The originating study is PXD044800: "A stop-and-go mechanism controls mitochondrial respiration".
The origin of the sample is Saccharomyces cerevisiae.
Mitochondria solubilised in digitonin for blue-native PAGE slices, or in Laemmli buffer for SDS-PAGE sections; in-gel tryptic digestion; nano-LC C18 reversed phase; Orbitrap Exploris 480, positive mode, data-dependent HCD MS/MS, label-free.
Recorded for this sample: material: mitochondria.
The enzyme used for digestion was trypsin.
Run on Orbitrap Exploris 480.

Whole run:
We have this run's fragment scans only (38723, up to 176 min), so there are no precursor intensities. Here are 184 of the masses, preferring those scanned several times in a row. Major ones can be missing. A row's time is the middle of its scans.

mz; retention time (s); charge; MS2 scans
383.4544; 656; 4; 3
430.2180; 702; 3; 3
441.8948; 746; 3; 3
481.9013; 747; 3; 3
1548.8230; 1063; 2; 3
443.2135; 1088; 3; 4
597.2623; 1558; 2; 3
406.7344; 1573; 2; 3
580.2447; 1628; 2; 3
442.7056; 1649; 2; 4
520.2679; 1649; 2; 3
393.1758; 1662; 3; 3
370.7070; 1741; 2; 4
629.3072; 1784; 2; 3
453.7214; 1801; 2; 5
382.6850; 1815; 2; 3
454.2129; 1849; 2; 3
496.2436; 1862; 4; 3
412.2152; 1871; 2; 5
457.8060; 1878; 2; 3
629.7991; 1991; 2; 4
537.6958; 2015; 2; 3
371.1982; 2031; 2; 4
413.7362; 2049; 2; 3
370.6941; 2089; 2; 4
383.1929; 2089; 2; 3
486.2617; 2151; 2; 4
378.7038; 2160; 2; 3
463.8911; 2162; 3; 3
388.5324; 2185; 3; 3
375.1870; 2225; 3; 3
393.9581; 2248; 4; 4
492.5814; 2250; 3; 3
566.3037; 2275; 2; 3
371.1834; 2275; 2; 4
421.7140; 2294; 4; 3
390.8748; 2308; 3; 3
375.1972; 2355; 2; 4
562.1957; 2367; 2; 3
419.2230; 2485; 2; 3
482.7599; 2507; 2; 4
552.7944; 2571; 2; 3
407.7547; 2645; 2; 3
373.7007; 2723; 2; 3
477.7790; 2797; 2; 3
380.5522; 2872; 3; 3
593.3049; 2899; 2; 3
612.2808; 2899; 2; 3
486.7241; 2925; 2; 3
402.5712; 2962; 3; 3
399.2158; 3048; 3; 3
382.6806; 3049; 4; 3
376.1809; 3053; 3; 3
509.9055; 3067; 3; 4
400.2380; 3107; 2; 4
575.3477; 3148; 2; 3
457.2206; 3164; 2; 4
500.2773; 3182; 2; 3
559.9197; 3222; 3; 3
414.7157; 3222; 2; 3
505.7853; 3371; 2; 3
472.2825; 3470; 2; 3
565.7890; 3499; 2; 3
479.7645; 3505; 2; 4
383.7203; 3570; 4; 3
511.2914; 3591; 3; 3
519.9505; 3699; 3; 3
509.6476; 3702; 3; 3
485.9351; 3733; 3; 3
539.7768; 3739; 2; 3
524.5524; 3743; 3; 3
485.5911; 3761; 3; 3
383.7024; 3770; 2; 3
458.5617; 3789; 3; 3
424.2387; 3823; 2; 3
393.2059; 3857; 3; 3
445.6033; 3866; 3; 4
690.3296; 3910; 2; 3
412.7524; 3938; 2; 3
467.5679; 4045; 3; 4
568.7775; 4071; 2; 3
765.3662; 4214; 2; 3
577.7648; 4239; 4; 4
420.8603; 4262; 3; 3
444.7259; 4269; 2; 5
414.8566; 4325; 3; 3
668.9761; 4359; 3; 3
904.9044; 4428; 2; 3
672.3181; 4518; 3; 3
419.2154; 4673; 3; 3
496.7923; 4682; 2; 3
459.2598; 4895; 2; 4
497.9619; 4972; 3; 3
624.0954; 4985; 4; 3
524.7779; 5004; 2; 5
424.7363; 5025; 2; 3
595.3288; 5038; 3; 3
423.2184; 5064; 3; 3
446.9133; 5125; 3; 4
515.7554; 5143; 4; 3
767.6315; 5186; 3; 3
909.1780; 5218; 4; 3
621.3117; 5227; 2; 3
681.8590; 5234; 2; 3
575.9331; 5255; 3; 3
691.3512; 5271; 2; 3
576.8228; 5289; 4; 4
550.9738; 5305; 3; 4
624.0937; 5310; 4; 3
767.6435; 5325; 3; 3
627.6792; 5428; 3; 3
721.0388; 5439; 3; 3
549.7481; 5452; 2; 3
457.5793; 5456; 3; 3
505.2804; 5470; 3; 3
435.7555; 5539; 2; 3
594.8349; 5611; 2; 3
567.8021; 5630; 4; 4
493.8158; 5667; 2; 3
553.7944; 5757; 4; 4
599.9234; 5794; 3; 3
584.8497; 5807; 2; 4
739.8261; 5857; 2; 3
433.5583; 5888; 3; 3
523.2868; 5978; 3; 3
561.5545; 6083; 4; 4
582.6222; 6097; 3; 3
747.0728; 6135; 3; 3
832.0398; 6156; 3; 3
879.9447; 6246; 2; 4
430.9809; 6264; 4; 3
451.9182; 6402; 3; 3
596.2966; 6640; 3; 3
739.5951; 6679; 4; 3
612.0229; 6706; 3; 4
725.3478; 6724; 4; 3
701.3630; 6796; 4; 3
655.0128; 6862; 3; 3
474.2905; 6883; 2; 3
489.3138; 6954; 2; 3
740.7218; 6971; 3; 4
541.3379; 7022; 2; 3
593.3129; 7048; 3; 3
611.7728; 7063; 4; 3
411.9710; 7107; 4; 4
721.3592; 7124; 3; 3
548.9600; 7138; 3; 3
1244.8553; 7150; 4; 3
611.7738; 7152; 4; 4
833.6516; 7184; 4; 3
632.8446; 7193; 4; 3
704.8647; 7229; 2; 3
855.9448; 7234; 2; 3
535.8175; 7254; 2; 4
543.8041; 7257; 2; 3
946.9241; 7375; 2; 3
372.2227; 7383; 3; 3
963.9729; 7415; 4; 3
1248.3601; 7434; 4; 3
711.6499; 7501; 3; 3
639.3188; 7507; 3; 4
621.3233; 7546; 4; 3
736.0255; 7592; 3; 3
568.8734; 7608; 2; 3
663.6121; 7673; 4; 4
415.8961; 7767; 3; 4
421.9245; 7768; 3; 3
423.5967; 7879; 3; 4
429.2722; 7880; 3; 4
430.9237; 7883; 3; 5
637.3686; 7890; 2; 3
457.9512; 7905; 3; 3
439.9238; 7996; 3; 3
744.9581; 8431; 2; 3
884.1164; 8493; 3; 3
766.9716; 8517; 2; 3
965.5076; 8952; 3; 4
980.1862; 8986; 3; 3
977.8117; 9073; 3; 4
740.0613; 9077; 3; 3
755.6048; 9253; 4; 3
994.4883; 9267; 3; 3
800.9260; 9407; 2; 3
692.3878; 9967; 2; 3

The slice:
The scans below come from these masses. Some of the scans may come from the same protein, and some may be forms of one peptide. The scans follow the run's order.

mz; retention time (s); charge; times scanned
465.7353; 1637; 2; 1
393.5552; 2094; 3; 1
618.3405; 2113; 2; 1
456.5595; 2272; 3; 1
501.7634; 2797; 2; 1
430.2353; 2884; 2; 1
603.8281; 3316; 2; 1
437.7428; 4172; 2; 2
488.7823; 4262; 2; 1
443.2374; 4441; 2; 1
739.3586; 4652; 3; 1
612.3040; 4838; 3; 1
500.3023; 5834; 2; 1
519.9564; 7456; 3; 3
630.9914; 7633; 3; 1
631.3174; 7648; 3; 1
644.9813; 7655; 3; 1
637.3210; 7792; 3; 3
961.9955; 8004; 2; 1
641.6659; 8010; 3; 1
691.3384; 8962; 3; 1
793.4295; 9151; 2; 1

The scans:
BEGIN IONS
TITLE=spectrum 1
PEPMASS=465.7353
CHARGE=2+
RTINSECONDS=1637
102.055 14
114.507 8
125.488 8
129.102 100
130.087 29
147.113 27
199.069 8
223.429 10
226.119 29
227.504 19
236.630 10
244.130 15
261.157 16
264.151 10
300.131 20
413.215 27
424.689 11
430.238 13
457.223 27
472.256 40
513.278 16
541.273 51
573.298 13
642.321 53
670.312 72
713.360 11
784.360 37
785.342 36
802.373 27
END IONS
Fragment matches:
* 129.102 = y1-H2O
* 130.087 = y1-NH3
* 147.113 = y1
* 244.130 = y2-NH3
* 261.157 = y2
* 457.223 = prec-NH3^2
* 642.321 = a6
* 670.312 = b6
* 784.360 = b7
* 785.342 = y7-NH3
* 802.373 = y7
Call: KSNN[+0.9840]QPNK, probability 25%; KSN[+0.9840]NQPNK, probability 5%
The fragments leave the site open.

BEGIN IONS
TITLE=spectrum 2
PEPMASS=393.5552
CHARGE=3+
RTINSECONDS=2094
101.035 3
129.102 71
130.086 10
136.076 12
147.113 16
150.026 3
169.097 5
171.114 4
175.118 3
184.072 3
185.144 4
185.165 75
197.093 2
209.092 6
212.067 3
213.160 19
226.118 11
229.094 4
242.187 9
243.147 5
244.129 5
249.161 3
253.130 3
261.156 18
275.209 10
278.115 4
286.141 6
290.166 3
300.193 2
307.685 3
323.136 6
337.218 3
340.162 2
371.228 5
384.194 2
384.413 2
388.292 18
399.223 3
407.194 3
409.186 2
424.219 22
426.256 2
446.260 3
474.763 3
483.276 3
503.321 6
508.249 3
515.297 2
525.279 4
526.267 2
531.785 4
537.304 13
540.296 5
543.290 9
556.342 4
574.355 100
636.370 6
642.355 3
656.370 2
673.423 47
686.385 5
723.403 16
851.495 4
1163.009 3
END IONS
Fragment matches:
* 129.102 = y1-H2O
* 130.086 = y1-NH3
* 136.076 = immonium Y
* 147.113 = y1
* 197.093 = b2-NH3
* 243.147 = y2-H2O
* 244.129 = y2-NH3
* 261.156 = y2
* 300.193 = internal SVI
* 407.194 = y3-NH3
* 424.219 = y3
* 426.256 = y7^2
* 474.763 = y8-NH3^2
* 483.276 = y8^2
* 515.297 = a5
* 525.279 = b5-H2O
* 526.267 = b5-NH3
* 531.785 = y9-NH3^2
* 537.304 = y4
* 540.296 = y9^2
* 543.290 = b5
* 636.370 = y5
* 642.355 = b6
* 723.403 = y6
* 851.495 = y7
Call: VNNKSVIYNK, probability 99%

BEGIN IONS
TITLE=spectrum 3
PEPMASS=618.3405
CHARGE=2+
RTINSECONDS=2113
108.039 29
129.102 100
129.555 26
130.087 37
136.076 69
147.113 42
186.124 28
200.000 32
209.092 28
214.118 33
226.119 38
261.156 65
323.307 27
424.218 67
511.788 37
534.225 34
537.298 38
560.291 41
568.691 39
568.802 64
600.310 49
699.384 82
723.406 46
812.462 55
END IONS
Compared with scan 2, this peptide measures about 57.02 Da heavier. Recurring here: scan 2's y1, y2, y3, y4 and y6. Moved by the same mass, divided by the ion's charge: scan 2's b5 to 600.310, b6 to 699.384, y8^2 to 511.788, y9^2 to 568.802.
Fragment matches:
* 129.102 = y1-H2O
* 130.087 = y1-NH3
* 136.076 = immonium Y
* 147.113 = y1
* 186.124 = a2
* 214.118 = b2
* 261.156 = y2
* 424.218 = y3
* 511.788 = y8^2
* 537.298 = y4
* 560.291 = y9-NH3^2
* 568.802 = y9^2
* 600.310 = b5
* 699.384 = b6
* 723.406 = y6
* 812.462 = b7
Call: VNNK[+57.0215]SVIYNK, probability 75%

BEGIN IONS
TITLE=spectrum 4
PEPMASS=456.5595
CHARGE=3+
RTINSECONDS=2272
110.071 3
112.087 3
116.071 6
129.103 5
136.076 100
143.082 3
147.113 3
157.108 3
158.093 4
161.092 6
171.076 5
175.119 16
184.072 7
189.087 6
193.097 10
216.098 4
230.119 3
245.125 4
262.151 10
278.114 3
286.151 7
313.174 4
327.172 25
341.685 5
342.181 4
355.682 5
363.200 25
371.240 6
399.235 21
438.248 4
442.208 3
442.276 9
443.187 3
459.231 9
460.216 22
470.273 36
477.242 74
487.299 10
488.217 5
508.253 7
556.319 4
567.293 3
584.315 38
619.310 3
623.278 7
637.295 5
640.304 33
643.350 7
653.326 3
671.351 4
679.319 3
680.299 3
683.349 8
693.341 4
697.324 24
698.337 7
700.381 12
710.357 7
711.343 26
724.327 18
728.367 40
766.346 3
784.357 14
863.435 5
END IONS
Fragment matches: no ion series assigned
Call: unknown

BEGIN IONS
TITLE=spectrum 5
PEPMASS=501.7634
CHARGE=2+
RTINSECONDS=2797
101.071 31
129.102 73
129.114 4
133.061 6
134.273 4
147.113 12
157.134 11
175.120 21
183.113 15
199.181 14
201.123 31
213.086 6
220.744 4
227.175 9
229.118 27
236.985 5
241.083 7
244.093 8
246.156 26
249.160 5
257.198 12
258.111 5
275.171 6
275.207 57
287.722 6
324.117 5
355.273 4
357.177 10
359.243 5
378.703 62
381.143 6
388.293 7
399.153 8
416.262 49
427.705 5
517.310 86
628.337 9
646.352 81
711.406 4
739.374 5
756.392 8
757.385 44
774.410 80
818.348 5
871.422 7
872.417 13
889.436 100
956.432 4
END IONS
Fragment matches:
* 101.071 = immonium Q
* 129.102 = y1-H2O
* 147.113 = y1
* 201.123 = a2
* 229.118 = b2
* 244.093 = internal DQ
* 257.198 = y2-H2O
* 258.111 = internal QE
* 275.207 = y2
* 357.177 = b3
* 378.703 = y6-H2O^2
* 628.337 = y5-H2O
* 646.352 = y5
* 757.385 = y6-NH3
* 774.410 = y6
* 871.422 = y7-H2O
* 872.417 = y7-NH3
* 889.436 = y7
Call: IDQQENKK, probability 90%

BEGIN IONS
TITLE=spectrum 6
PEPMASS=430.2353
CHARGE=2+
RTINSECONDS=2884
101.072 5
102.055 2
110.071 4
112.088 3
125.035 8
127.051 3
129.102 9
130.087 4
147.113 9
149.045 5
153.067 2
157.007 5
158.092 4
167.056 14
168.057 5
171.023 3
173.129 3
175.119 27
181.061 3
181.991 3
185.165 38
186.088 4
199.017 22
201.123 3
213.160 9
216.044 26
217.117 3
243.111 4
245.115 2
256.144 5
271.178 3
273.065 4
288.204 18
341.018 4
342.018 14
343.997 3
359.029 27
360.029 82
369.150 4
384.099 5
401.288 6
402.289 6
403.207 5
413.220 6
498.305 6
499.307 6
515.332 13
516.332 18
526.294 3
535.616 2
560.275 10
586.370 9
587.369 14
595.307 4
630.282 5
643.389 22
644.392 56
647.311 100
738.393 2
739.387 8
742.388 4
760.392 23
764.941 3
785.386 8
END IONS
Fragment matches: no ion series assigned
Call: unknown

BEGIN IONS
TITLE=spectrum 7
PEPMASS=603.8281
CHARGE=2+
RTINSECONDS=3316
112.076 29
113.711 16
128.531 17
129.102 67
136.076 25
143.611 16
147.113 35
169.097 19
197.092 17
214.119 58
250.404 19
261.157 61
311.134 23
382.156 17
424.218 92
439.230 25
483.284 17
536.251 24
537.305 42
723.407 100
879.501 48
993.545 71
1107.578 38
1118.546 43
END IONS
Compared with scan 2, this peptide measures about 28.00 Da heavier. Recurring here: scan 2's y1, y2, y3, y4 and y6. Shifted by that mass: that scan's y7 to 879.501.
Fragment matches:
* 129.102 = y1-H2O
* 136.076 = immonium Y
* 147.113 = y1
* 197.092 = b2-NH3
* 214.119 = b2
* 261.157 = y2
* 311.134 = b3-NH3
* 424.218 = y3
* 537.305 = y4
* 723.407 = y6
* 879.501 = y7
* 993.545 = y8
* 1107.578 = y9
Call: VNNK[+27.9949]SVIYNK, probability 90%

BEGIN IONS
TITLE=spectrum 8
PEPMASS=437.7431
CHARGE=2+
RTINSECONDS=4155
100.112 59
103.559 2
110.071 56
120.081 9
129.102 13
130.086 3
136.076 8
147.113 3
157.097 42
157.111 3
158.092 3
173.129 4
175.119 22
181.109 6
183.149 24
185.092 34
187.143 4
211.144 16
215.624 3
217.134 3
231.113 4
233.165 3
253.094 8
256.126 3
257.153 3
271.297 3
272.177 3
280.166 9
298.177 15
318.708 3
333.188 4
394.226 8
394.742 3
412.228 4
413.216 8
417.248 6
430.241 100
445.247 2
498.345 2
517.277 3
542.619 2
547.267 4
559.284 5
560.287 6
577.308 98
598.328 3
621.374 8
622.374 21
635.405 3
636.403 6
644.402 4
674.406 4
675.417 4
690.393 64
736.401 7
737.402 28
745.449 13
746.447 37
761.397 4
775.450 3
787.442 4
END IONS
Fragment matches:
* 120.081 = immonium F
* 157.097 = a2
* 158.092 = y1-NH3
* 175.119 = y1
* 183.149 = internal PI-CO
* 185.092 = b2
* 211.144 = internal PI
* 215.624 = y4^2
* 280.166 = b3-H2O
* 298.177 = b3
* 333.188 = y3
* 394.226 = y7^2
* 412.228 = y4-H2O
* 413.216 = y4-NH3
* 417.248 = a4
* 430.241 = y4
* 445.247 = b4
* 560.287 = y5-NH3
* 577.308 = y5
* 690.393 = y6
* 787.442 = y7
Call: SPIFPSAR, probability 99%

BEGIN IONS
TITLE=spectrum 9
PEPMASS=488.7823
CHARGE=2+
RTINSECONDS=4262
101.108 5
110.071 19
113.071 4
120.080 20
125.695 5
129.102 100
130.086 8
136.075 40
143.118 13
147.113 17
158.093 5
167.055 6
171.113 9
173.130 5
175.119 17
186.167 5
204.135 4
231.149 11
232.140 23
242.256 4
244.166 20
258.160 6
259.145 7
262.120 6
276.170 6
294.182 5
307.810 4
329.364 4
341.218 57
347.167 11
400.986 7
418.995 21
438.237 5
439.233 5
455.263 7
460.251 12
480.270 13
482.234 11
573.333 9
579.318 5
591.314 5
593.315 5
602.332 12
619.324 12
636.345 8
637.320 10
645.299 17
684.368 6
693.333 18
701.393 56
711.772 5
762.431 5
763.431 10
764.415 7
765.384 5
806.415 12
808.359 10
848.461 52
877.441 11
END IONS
Fragment matches:
* 101.108 = a1
* 120.080 = immonium F
* 158.093 = y1-NH3
* 175.119 = y1
* 232.140 = y2
* 258.160 = b2-H2O
* 259.145 = b2-NH3
* 276.170 = b2
* 347.167 = y3
* 460.251 = y4
* 480.270 = prec-NH3^2
* 573.333 = y5
* 684.368 = y6-NH3
* 701.393 = y6
* 848.461 = y7
Call: KFQILN[+0.9840]GR, probability 98%
Probable co-eluting peptide: KFVFNPPK (2+, m/z 488.78): y1 147.113, y2 244.166, y3 341.218, y4 455.263, y5 602.332, b5 636.345

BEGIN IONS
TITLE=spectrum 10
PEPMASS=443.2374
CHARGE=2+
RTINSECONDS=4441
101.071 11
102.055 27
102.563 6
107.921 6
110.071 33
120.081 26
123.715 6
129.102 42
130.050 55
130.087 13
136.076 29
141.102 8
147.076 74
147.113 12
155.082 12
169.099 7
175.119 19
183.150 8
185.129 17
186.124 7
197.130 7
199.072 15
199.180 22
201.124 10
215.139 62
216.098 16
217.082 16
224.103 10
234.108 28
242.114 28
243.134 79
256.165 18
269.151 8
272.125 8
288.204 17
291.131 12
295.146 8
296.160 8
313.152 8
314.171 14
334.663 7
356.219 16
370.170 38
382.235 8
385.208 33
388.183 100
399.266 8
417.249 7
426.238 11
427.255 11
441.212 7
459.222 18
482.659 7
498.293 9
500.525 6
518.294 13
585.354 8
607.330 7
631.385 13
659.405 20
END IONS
Fragment matches:
* 101.071 = immonium Q
* 102.055 = immonium E
* 130.050 = y1-NH3
* 141.102 = internal AP-CO
* 147.076 = y1
* 155.082 = internal PG
* 169.099 = internal AP
* 185.129 = internal LA
* 215.139 = a2
* 216.098 = y2-H2O
* 217.082 = y2-NH3
* 224.103 = internal PGS-H2O
* 234.108 = y2
* 242.114 = internal PGS
* 243.134 = b2
* 256.165 = internal LAA
* 291.131 = y3
* 296.160 = internal ELA-H2O
* 313.152 = internal APGS
* 314.171 = internal ELA
* 356.219 = b3
* 370.170 = y4-H2O
* 385.208 = internal ELAA
* 388.183 = y4
* 427.255 = b4
* 441.212 = y5-H2O
* 459.222 = y5
* 498.293 = b5
Call: LELAAPGSQ, probability 99%

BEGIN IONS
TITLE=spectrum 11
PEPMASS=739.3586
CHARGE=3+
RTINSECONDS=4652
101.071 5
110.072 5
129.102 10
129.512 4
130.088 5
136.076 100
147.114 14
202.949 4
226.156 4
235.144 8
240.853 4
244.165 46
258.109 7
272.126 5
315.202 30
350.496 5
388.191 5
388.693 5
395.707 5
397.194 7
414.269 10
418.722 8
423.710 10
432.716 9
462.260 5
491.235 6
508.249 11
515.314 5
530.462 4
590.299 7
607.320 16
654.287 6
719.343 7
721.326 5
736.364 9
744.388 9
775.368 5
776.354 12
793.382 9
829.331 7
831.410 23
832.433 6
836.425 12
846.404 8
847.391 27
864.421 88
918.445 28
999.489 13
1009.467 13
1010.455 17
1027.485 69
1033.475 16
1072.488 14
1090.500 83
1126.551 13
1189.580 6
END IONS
Fragment matches:
* 101.071 = a1
* 110.072 = immonium H
* 129.102 = y1-H2O
* 130.088 = y1-NH3
* 136.076 = immonium Y
* 147.114 = y1
* 226.156 = y2-H2O
* 244.165 = y2
* 258.109 = b2
* 272.126 = internal VGD
* 315.202 = y3
* 388.191 = b7-H2O^2
* 397.194 = b7^2
* 414.269 = y4
* 423.710 = b8-H2O^2
* 432.716 = b8^2
* 508.249 = b4
* 515.314 = y5
* 590.299 = b5-NH3
* 607.320 = b5
* 719.343 = b6-NH3
* 736.364 = b6
* 744.388 = y7
* 775.368 = b7-H2O
* 776.354 = b7-NH3
* 793.382 = b7
* 831.410 = y8
* 836.425 = a8
* 846.404 = b8-H2O
* 847.391 = b8-NH3
* 864.421 = b8
* 918.445 = y9
* 999.489 = a9
* 1009.467 = b9-H2O
* 1010.455 = b9-NH3
* 1027.485 = b9
* 1033.475 = y10
* 1072.488 = y11-H2O
* 1090.500 = y11
* 1126.551 = b10
* 1189.580 = y12
Call: QELHVEGAYVGDSSNDTVAPK, probability 90%

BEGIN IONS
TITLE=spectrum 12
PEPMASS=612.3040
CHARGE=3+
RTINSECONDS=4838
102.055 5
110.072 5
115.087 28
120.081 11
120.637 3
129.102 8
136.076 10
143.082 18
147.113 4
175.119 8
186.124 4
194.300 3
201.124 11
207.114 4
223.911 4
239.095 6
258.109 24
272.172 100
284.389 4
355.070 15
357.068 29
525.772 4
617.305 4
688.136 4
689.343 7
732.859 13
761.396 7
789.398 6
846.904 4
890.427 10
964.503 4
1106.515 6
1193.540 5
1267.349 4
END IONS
Fragment matches:
* 102.055 = immonium E
* 115.087 = a2
* 120.081 = immonium F
* 143.082 = b2
* 175.119 = y1
* 201.124 = internal LS
* 258.109 = b3
* 272.172 = y2
* 689.343 = y11^2
* 732.859 = y12^2
* 761.396 = y6
* 789.398 = y13^2
Call: AADLSSNTK[+57.0215]EFINDPR, probability 70%

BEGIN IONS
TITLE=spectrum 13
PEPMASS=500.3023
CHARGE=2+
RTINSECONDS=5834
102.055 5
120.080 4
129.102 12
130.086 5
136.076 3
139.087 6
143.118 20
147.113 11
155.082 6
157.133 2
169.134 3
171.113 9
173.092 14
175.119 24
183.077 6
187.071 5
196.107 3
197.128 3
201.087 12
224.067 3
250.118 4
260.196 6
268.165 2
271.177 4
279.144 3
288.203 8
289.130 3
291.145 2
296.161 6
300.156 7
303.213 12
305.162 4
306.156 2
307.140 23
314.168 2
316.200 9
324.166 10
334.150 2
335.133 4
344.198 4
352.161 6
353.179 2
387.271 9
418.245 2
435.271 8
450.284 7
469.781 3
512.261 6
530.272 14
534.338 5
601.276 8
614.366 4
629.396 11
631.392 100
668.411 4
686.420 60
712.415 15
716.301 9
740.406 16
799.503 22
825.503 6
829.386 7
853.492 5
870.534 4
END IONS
Fragment matches:
* 120.080 = immonium F
* 129.102 = y1-H2O
* 130.086 = y1-NH3
* 147.113 = y1
* 260.196 = y2
* 305.162 = b5-H2O^2
* 314.168 = b5^2
* 418.245 = b7-H2O^2
* 512.261 = b4-H2O
* 530.272 = b4
* 712.415 = a6
* 740.406 = b6
* 825.503 = a7
* 853.492 = b7
Call: [+27.9949]-RFPTPILK, probability 25%; RFPT[+27.9949]PILK, probability 5%
The fragments leave the site open.

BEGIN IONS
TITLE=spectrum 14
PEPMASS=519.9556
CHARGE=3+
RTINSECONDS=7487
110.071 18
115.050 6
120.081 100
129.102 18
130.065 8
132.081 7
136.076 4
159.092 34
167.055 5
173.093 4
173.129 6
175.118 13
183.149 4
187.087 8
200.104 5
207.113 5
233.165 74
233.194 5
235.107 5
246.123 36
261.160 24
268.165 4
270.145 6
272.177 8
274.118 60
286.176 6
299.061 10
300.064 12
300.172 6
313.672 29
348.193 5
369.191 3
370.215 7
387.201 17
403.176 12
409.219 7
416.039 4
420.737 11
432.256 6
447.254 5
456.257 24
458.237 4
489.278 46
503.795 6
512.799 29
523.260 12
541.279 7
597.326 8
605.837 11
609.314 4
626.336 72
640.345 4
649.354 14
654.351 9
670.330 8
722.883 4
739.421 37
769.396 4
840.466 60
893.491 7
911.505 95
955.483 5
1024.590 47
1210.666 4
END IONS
Fragment matches:
* 110.071 = immonium H
* 115.050 = internal GG
* 120.081 = immonium F
* 159.092 = immonium W
* 173.093 = internal AT
* 175.118 = y1
* 207.113 = internal FS-CO
* 233.165 = a2
* 235.107 = internal FS
* 246.123 = internal SW-CO
* 261.160 = b2
* 268.165 = internal LAT-H2O
* 272.177 = internal WL-CO
* 274.118 = internal SW
* 286.176 = internal LAT
* 300.172 = internal WL
* 313.672 = y6^2
* 348.193 = b3
* 369.191 = internal SWL-H2O
* 370.215 = y7^2
* 387.201 = internal SWL
* 409.219 = internal TIHG
* 420.737 = y8^2
* 432.256 = y4
* 447.254 = y9-H2O^2
* 456.257 = y9^2
* 458.237 = internal SWLA
* 489.278 = y5
* 503.795 = y10-H2O^2
* 512.799 = y10^2
* 597.326 = y11-NH3^2
* 605.837 = y11^2
* 609.314 = y6-NH3
* 626.336 = y6
* 640.345 = y12-H2O^2
* 649.354 = y12^2
* 722.883 = y13^2
* 739.421 = y7
* 840.466 = y8
* 893.491 = y9-H2O
* 911.505 = y9
* 1024.590 = y10
* 1210.666 = y11
Call: IFSWLATIHGGSIR, probability 99%

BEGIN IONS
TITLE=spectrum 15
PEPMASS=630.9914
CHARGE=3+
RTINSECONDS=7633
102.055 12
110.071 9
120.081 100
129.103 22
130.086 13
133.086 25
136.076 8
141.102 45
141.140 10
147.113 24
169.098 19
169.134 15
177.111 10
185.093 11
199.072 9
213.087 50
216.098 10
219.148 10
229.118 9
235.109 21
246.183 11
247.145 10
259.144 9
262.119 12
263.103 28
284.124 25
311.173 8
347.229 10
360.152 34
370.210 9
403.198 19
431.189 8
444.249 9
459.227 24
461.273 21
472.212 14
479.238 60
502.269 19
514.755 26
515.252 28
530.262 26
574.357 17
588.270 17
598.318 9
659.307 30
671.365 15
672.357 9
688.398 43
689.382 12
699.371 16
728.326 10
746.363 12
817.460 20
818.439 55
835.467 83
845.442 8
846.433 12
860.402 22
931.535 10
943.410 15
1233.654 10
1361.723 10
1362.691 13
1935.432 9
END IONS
Fragment matches:
* 102.055 = immonium E
* 120.081 = immonium F
* 129.103 = y1-H2O
* 130.086 = y1-NH3
* 141.102 = a2
* 147.113 = y1
* 169.098 = b2
* 185.093 = internal PD-CO
* 213.087 = internal PD
* 216.098 = internal NT
* 219.148 = internal FV-CO
* 229.118 = internal VE
* 235.109 = internal DF-CO
* 246.183 = y2
* 247.145 = internal FV
* 262.119 = internal FN
* 263.103 = internal DF
* 284.124 = b3
* 311.173 = internal NT[-18.0106]I
* 347.229 = y3
* 403.198 = a4
* 431.189 = b4
* 444.249 = y4-NH3
* 459.227 = internal PDFV
* 461.273 = y4
* 502.269 = a5
* 530.262 = b5
* 574.357 = y5
* 588.270 = internal PDFVE
* 659.307 = b6
* 671.365 = y6-NH3
* 672.357 = y12-H2O^2
* 688.398 = y6
* 728.326 = b7-H2O
* 817.460 = y7-H2O
* 818.439 = y7-NH3
* 835.467 = y7
* 931.535 = y8-NH3
* 943.410 = b9
* 1361.723 = y12
Call: APDFVESNT[-18.0106]IFNLNTVK, probability 40%; APDFVES[-18.0106]NTIFNLNTVK, probability 35%; APDFVE[-18.0106]SNTIFNLNTVK, probability 15%
The fragments leave the site open.

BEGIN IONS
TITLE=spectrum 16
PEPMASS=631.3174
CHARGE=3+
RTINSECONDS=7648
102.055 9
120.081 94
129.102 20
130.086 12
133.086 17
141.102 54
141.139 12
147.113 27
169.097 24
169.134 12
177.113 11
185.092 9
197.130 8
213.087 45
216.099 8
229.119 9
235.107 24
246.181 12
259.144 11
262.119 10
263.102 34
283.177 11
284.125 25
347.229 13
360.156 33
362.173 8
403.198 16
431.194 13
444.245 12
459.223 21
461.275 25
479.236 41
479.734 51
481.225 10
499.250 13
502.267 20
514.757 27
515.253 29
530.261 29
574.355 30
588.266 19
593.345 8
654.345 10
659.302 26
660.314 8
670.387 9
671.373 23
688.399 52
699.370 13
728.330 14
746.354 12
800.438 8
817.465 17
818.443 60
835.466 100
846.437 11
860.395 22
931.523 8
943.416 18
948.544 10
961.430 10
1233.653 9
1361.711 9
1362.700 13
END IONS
Fragment matches: no ion series assigned
Call: not identified

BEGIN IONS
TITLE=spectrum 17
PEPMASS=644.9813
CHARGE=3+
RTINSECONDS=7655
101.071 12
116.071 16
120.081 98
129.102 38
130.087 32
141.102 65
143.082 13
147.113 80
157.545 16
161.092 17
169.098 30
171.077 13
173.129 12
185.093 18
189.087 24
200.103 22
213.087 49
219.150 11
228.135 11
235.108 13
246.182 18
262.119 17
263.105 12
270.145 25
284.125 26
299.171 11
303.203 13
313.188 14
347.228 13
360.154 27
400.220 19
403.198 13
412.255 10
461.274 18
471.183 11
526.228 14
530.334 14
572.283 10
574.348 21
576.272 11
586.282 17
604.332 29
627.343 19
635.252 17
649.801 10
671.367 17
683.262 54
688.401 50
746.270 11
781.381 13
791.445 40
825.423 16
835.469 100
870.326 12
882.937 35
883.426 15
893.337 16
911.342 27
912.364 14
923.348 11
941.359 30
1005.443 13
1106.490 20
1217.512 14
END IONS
Fragment matches:
* 120.081 = immonium F
* 129.102 = y1-H2O
* 130.087 = y1-NH3
* 141.102 = a2
* 147.113 = y1
* 169.098 = b2
* 185.093 = internal PD-CO
* 213.087 = internal PD
* 228.135 = internal NL
* 235.108 = internal DF-CO
* 246.182 = y2
* 262.119 = internal FN
* 263.105 = internal DF
* 284.125 = b3
* 347.228 = y3
* 360.154 = internal PDF
* 461.274 = y4
* 671.367 = y6-NH3
* 683.262 = b6
* 688.401 = y6
* 835.469 = y7
Call: APDFVESNTIFNLNTVK with an aluminium ion in place of three protons (+23.958 Da); the site is not settled, probability 90%

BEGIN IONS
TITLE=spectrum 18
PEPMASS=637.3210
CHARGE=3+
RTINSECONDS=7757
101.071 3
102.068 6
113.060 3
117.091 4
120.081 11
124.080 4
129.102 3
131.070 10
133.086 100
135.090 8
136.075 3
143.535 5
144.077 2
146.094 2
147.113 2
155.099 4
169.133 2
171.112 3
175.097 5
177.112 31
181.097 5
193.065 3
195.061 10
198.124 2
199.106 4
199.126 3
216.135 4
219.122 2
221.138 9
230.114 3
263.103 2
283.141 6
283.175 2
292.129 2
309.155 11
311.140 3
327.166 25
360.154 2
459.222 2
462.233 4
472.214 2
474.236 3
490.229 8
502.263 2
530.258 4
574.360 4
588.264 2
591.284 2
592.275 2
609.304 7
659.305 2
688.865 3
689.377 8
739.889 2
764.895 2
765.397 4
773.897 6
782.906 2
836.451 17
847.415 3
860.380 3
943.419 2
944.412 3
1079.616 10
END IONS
Fragment matches:
* 120.081 = immonium F
* 129.102 = y1-H2O
* 147.113 = y1
* 502.263 = a5
* 530.258 = b5
* 574.360 = y5
* 659.305 = b6
* 689.377 = y6
* 836.451 = y7
* 860.380 = b8
* 943.419 = b9-H2O
* 944.412 = b9-NH3
Call: APDFVESNTIFN[+0.9840]LNTVK, probability 85%

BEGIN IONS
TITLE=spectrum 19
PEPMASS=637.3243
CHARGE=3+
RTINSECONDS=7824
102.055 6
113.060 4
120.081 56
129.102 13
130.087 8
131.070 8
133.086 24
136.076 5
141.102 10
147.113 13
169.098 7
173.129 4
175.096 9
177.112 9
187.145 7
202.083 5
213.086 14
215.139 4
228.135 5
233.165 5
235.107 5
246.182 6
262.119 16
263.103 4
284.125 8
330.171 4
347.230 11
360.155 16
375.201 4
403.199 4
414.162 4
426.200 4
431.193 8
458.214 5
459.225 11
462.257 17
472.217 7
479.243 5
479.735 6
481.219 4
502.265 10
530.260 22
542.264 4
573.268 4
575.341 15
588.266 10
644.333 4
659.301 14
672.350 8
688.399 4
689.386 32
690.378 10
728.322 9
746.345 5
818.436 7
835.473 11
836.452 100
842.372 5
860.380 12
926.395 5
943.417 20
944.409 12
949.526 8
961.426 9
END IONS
Same precursor as scan 18. A modification may sit on another residue here, which would move the fragments between the two sites. Recurring here: scan 18's b5, b6, b8, y1, y6 and y7.
Fragment matches:
* 102.055 = immonium E
* 120.081 = immonium F
* 129.102 = y1-H2O
* 130.087 = y1-NH3
* 141.102 = a2
* 147.113 = y1
* 169.098 = b2
* 187.145 = internal TI-CO
* 202.083 = internal SN
* 213.086 = internal PD
* 215.139 = internal TI
* 228.135 = internal NL
* 235.107 = internal DF-CO
* 246.182 = y2
* 262.119 = internal FN
* 263.103 = internal DF
* 284.125 = b3
* 347.230 = y3
* 360.155 = internal PDF
* 375.201 = internal IFN
* 403.199 = a4
* 431.193 = b4
* 459.225 = internal PDFV
* 462.257 = y4
* 502.265 = a5
* 530.260 = b5
* 575.341 = y5
* 588.266 = internal PDFVE
* 659.301 = b6
* 689.386 = y6
* 728.322 = b7-H2O
* 746.345 = b7
* 818.436 = y7-H2O
* 836.452 = y7
* 842.372 = b8-H2O
* 860.380 = b8
* 943.417 = b9-H2O
* 944.409 = b9-NH3
* 961.426 = b9
Call: APDFVESNTIFNLN[+0.9840]TVK, probability 99%

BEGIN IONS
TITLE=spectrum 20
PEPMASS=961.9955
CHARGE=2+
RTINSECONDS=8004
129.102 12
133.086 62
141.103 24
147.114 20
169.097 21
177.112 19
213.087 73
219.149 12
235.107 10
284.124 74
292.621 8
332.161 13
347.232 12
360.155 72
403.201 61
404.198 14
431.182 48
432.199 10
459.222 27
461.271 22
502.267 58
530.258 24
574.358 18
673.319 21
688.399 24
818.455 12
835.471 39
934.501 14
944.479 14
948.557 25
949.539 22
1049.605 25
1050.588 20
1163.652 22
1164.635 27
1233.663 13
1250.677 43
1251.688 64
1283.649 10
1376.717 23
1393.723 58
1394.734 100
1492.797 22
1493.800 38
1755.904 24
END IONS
Compared with scan 17, this peptide measures about 9.95 Da lighter. Recurring here: that scan's b2, b3, y1, y3, y4, y6 and y7. Shifted by that mass: scan 17's b6 to 673.319.
Fragment matches:
* 129.102 = y1-H2O
* 141.103 = a2
* 147.114 = y1
* 169.097 = b2
* 284.124 = b3
* 347.232 = y3
* 360.155 = internal PDF
* 459.222 = internal PDFV
* 461.271 = y4
* 502.267 = a5
* 530.258 = b5
* 574.358 = y5
* 673.319 = b6
* 688.399 = y6
* 818.455 = y7-NH3
* 835.471 = y7
* 948.557 = y8
* 1049.605 = y9
* 1163.652 = y10
* 1233.663 = y11-NH3
* 1250.677 = y11
* 1251.688 = y11+i
* 1376.717 = y12-NH3
* 1393.723 = y12
* 1492.797 = y13
* 1493.800 = y13+i
Call: APDFVE[+14.0157]SNTIFNLNTVK, probability 90%

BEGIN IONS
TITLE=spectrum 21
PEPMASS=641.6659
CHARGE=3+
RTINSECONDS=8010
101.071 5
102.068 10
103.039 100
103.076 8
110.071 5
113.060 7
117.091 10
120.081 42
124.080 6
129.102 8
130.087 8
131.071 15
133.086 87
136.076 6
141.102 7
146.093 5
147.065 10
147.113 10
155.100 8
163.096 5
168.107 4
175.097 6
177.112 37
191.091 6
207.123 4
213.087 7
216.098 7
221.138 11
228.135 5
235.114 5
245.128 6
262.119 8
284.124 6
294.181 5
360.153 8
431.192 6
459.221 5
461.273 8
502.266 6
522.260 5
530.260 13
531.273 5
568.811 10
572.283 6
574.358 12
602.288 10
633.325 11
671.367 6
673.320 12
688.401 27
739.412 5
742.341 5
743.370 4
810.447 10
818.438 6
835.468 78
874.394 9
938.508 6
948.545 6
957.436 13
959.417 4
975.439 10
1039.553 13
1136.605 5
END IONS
Same neutral mass as scan 20, at another charge and at about the same time. Recurring here: that scan's b5, b6, y1, y4, y5, y6, y7 and y8.
Fragment matches:
* 120.081 = immonium F
* 129.102 = y1-H2O
* 130.087 = y1-NH3
* 141.102 = a2
* 147.113 = y1
* 284.124 = b3
* 360.153 = internal PDF
* 431.192 = b4
* 459.221 = internal PDFV
* 461.273 = y4
* 502.266 = a5
* 530.260 = b5
* 574.358 = y5
* 671.367 = y6-NH3
* 673.320 = b6
* 688.401 = y6
* 742.341 = b7-H2O
* 818.438 = y7-NH3
* 835.468 = y7
* 874.394 = b8
* 948.545 = y8
* 957.436 = b9-H2O
* 975.439 = b9
Call: APDFVE[+14.0157]SNTIFNLNTVK, probability 90%

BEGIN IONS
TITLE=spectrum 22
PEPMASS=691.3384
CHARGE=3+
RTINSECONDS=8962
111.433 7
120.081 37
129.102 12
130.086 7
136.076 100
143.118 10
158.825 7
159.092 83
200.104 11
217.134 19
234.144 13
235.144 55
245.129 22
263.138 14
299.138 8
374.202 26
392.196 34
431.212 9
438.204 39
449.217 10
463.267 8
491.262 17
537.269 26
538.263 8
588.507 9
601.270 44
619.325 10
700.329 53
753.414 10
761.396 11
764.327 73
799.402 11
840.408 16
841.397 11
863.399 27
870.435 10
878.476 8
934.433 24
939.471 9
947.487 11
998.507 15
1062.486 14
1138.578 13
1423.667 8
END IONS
Fragment matches:
* 120.081 = immonium F
* 129.102 = y1-H2O
* 130.086 = y1-NH3
* 136.076 = immonium Y
* 159.092 = immonium W
* 200.104 = internal AGA
* 234.144 = y2
* 235.144 = a2
* 245.129 = b2-H2O
* 263.138 = b2
* 374.202 = y4-CH4SO
* 392.196 = internal PFF
* 431.212 = b3-H2O
* 438.204 = y4
* 449.217 = b3
* 491.262 = internal PFFV
* 537.269 = y5-CH4SO
* 601.270 = y5
* 619.325 = internal PFFVAG
* 700.329 = y6-CH4SO
* 764.327 = y6
* 799.402 = y7-CH4SO
* 840.408 = b6
* 863.399 = y7
* 870.435 = y8-CH4SO
* 934.433 = y8
* 939.471 = b7
* 1062.486 = y10
* 1138.578 = b10
Call: VYWPFFVAGAAVYYGM[+15.9949]SK, probability 99%

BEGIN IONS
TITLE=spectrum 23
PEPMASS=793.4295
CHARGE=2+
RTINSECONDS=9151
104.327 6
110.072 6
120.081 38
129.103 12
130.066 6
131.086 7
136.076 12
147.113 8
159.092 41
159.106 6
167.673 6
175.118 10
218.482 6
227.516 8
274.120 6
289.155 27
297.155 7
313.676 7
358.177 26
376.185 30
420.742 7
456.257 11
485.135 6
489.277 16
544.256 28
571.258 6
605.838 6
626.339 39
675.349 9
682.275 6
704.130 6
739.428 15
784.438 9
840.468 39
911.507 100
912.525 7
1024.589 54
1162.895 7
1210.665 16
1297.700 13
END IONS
Compared with scan 14, the neutral mass is about 28.00 Da heavier. The peaks in common include that scan's y7, y8, y8^2, y9, y9^2, y10, y11 and y11^2. Shifted by that mass: that scan's b2 to 289.155, b3 to 376.185.
Fragment matches:
* 110.072 = immonium H
* 120.081 = immonium F
* 159.092 = immonium W
* 175.118 = y1
* 274.120 = internal SW
* 289.155 = b2
* 358.177 = b3-H2O
* 376.185 = b3
* 420.742 = y8^2
* 456.257 = y9^2
* 489.277 = y5
* 544.256 = b4-H2O
* 605.838 = y11^2
* 626.339 = y6
* 675.349 = b5
* 739.428 = y7
* 840.468 = y8
* 911.507 = y9
* 1024.589 = y10
* 1210.665 = y11
* 1297.700 = y12
Call: [+27.9949]-IFSWLATIHGGSIR, probability 85%

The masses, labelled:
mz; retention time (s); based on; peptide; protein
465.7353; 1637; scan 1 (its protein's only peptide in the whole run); KSNN[+0.9840]QPNK (only a guess); ECM32, if the peptide is right (rests on one peptide)
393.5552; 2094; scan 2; VNNKSVIYNK; COX1
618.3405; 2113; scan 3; VNNK[+57.0215]SVIYNK (uncertain); COX1, if the peptide is right
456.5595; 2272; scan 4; unlabelled; -
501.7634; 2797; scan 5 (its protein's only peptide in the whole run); IDQQENKK; SAS10 (rests on one peptide)
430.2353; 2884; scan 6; unlabelled; -
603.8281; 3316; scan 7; VNNK[+27.9949]SVIYNK; COX1
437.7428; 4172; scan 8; SPIFPSAR; AIM24
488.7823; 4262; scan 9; KFQILN[+0.9840]GR; AIM24
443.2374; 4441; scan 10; LELAAPGSQ; COX1 (or a close relative)
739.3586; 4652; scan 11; QELHVEGAYVGDSSNDTVAPK; AIM24
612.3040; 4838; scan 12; AADLSSNTK[+57.0215]EFINDPR (uncertain); ATP18, if the peptide is right
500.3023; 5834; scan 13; [+27.9949]-RFPTPILK (only a guess); ATP18, if the peptide is right
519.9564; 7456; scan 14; IFSWLATIHGGSIR; COX1
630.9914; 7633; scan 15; APDFVESNT[-18.0106]IFNLNTVK (site uncertain); COX1
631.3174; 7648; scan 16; unlabelled; -
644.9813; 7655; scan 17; APDFVESNTIFNLNTVK, carrying an aluminium ion in place of three protons (+23.958 Da) at an undetermined site; COX1
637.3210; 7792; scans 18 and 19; APDFVESNTIFNLN[+0.9840]TVK; COX1
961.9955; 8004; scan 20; APDFVE[+14.0157]SNTIFNLNTVK; COX1
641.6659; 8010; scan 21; APDFVE[+14.0157]SNTIFNLNTVK; COX1
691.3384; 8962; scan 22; VYWPFFVAGAAVYYGM[+15.9949]SK; ATP18
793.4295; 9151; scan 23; [+27.9949]-IFSWLATIHGGSIR; COX1

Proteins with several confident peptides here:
- Scans 2, 7, 10, 14, 15, 17, 18, 19, 20, 21 and 23: 4 peptides of Cytochrome c oxidase subunit 1 (COX1, P00401). These scans cover residues 38-46, 320-333 and 484-510 of its 534 residues. 1 of the peptides could also come from a close relative. Scan 3 may belong here too.
- Scans 8, 9 and 11: 3 peptides of Altered inheritance of mitochondria protein 24, mitochondrial (AIM24, P47127). These scans cover residues 171-178, 192-199 and 247-267 of its 394 residues.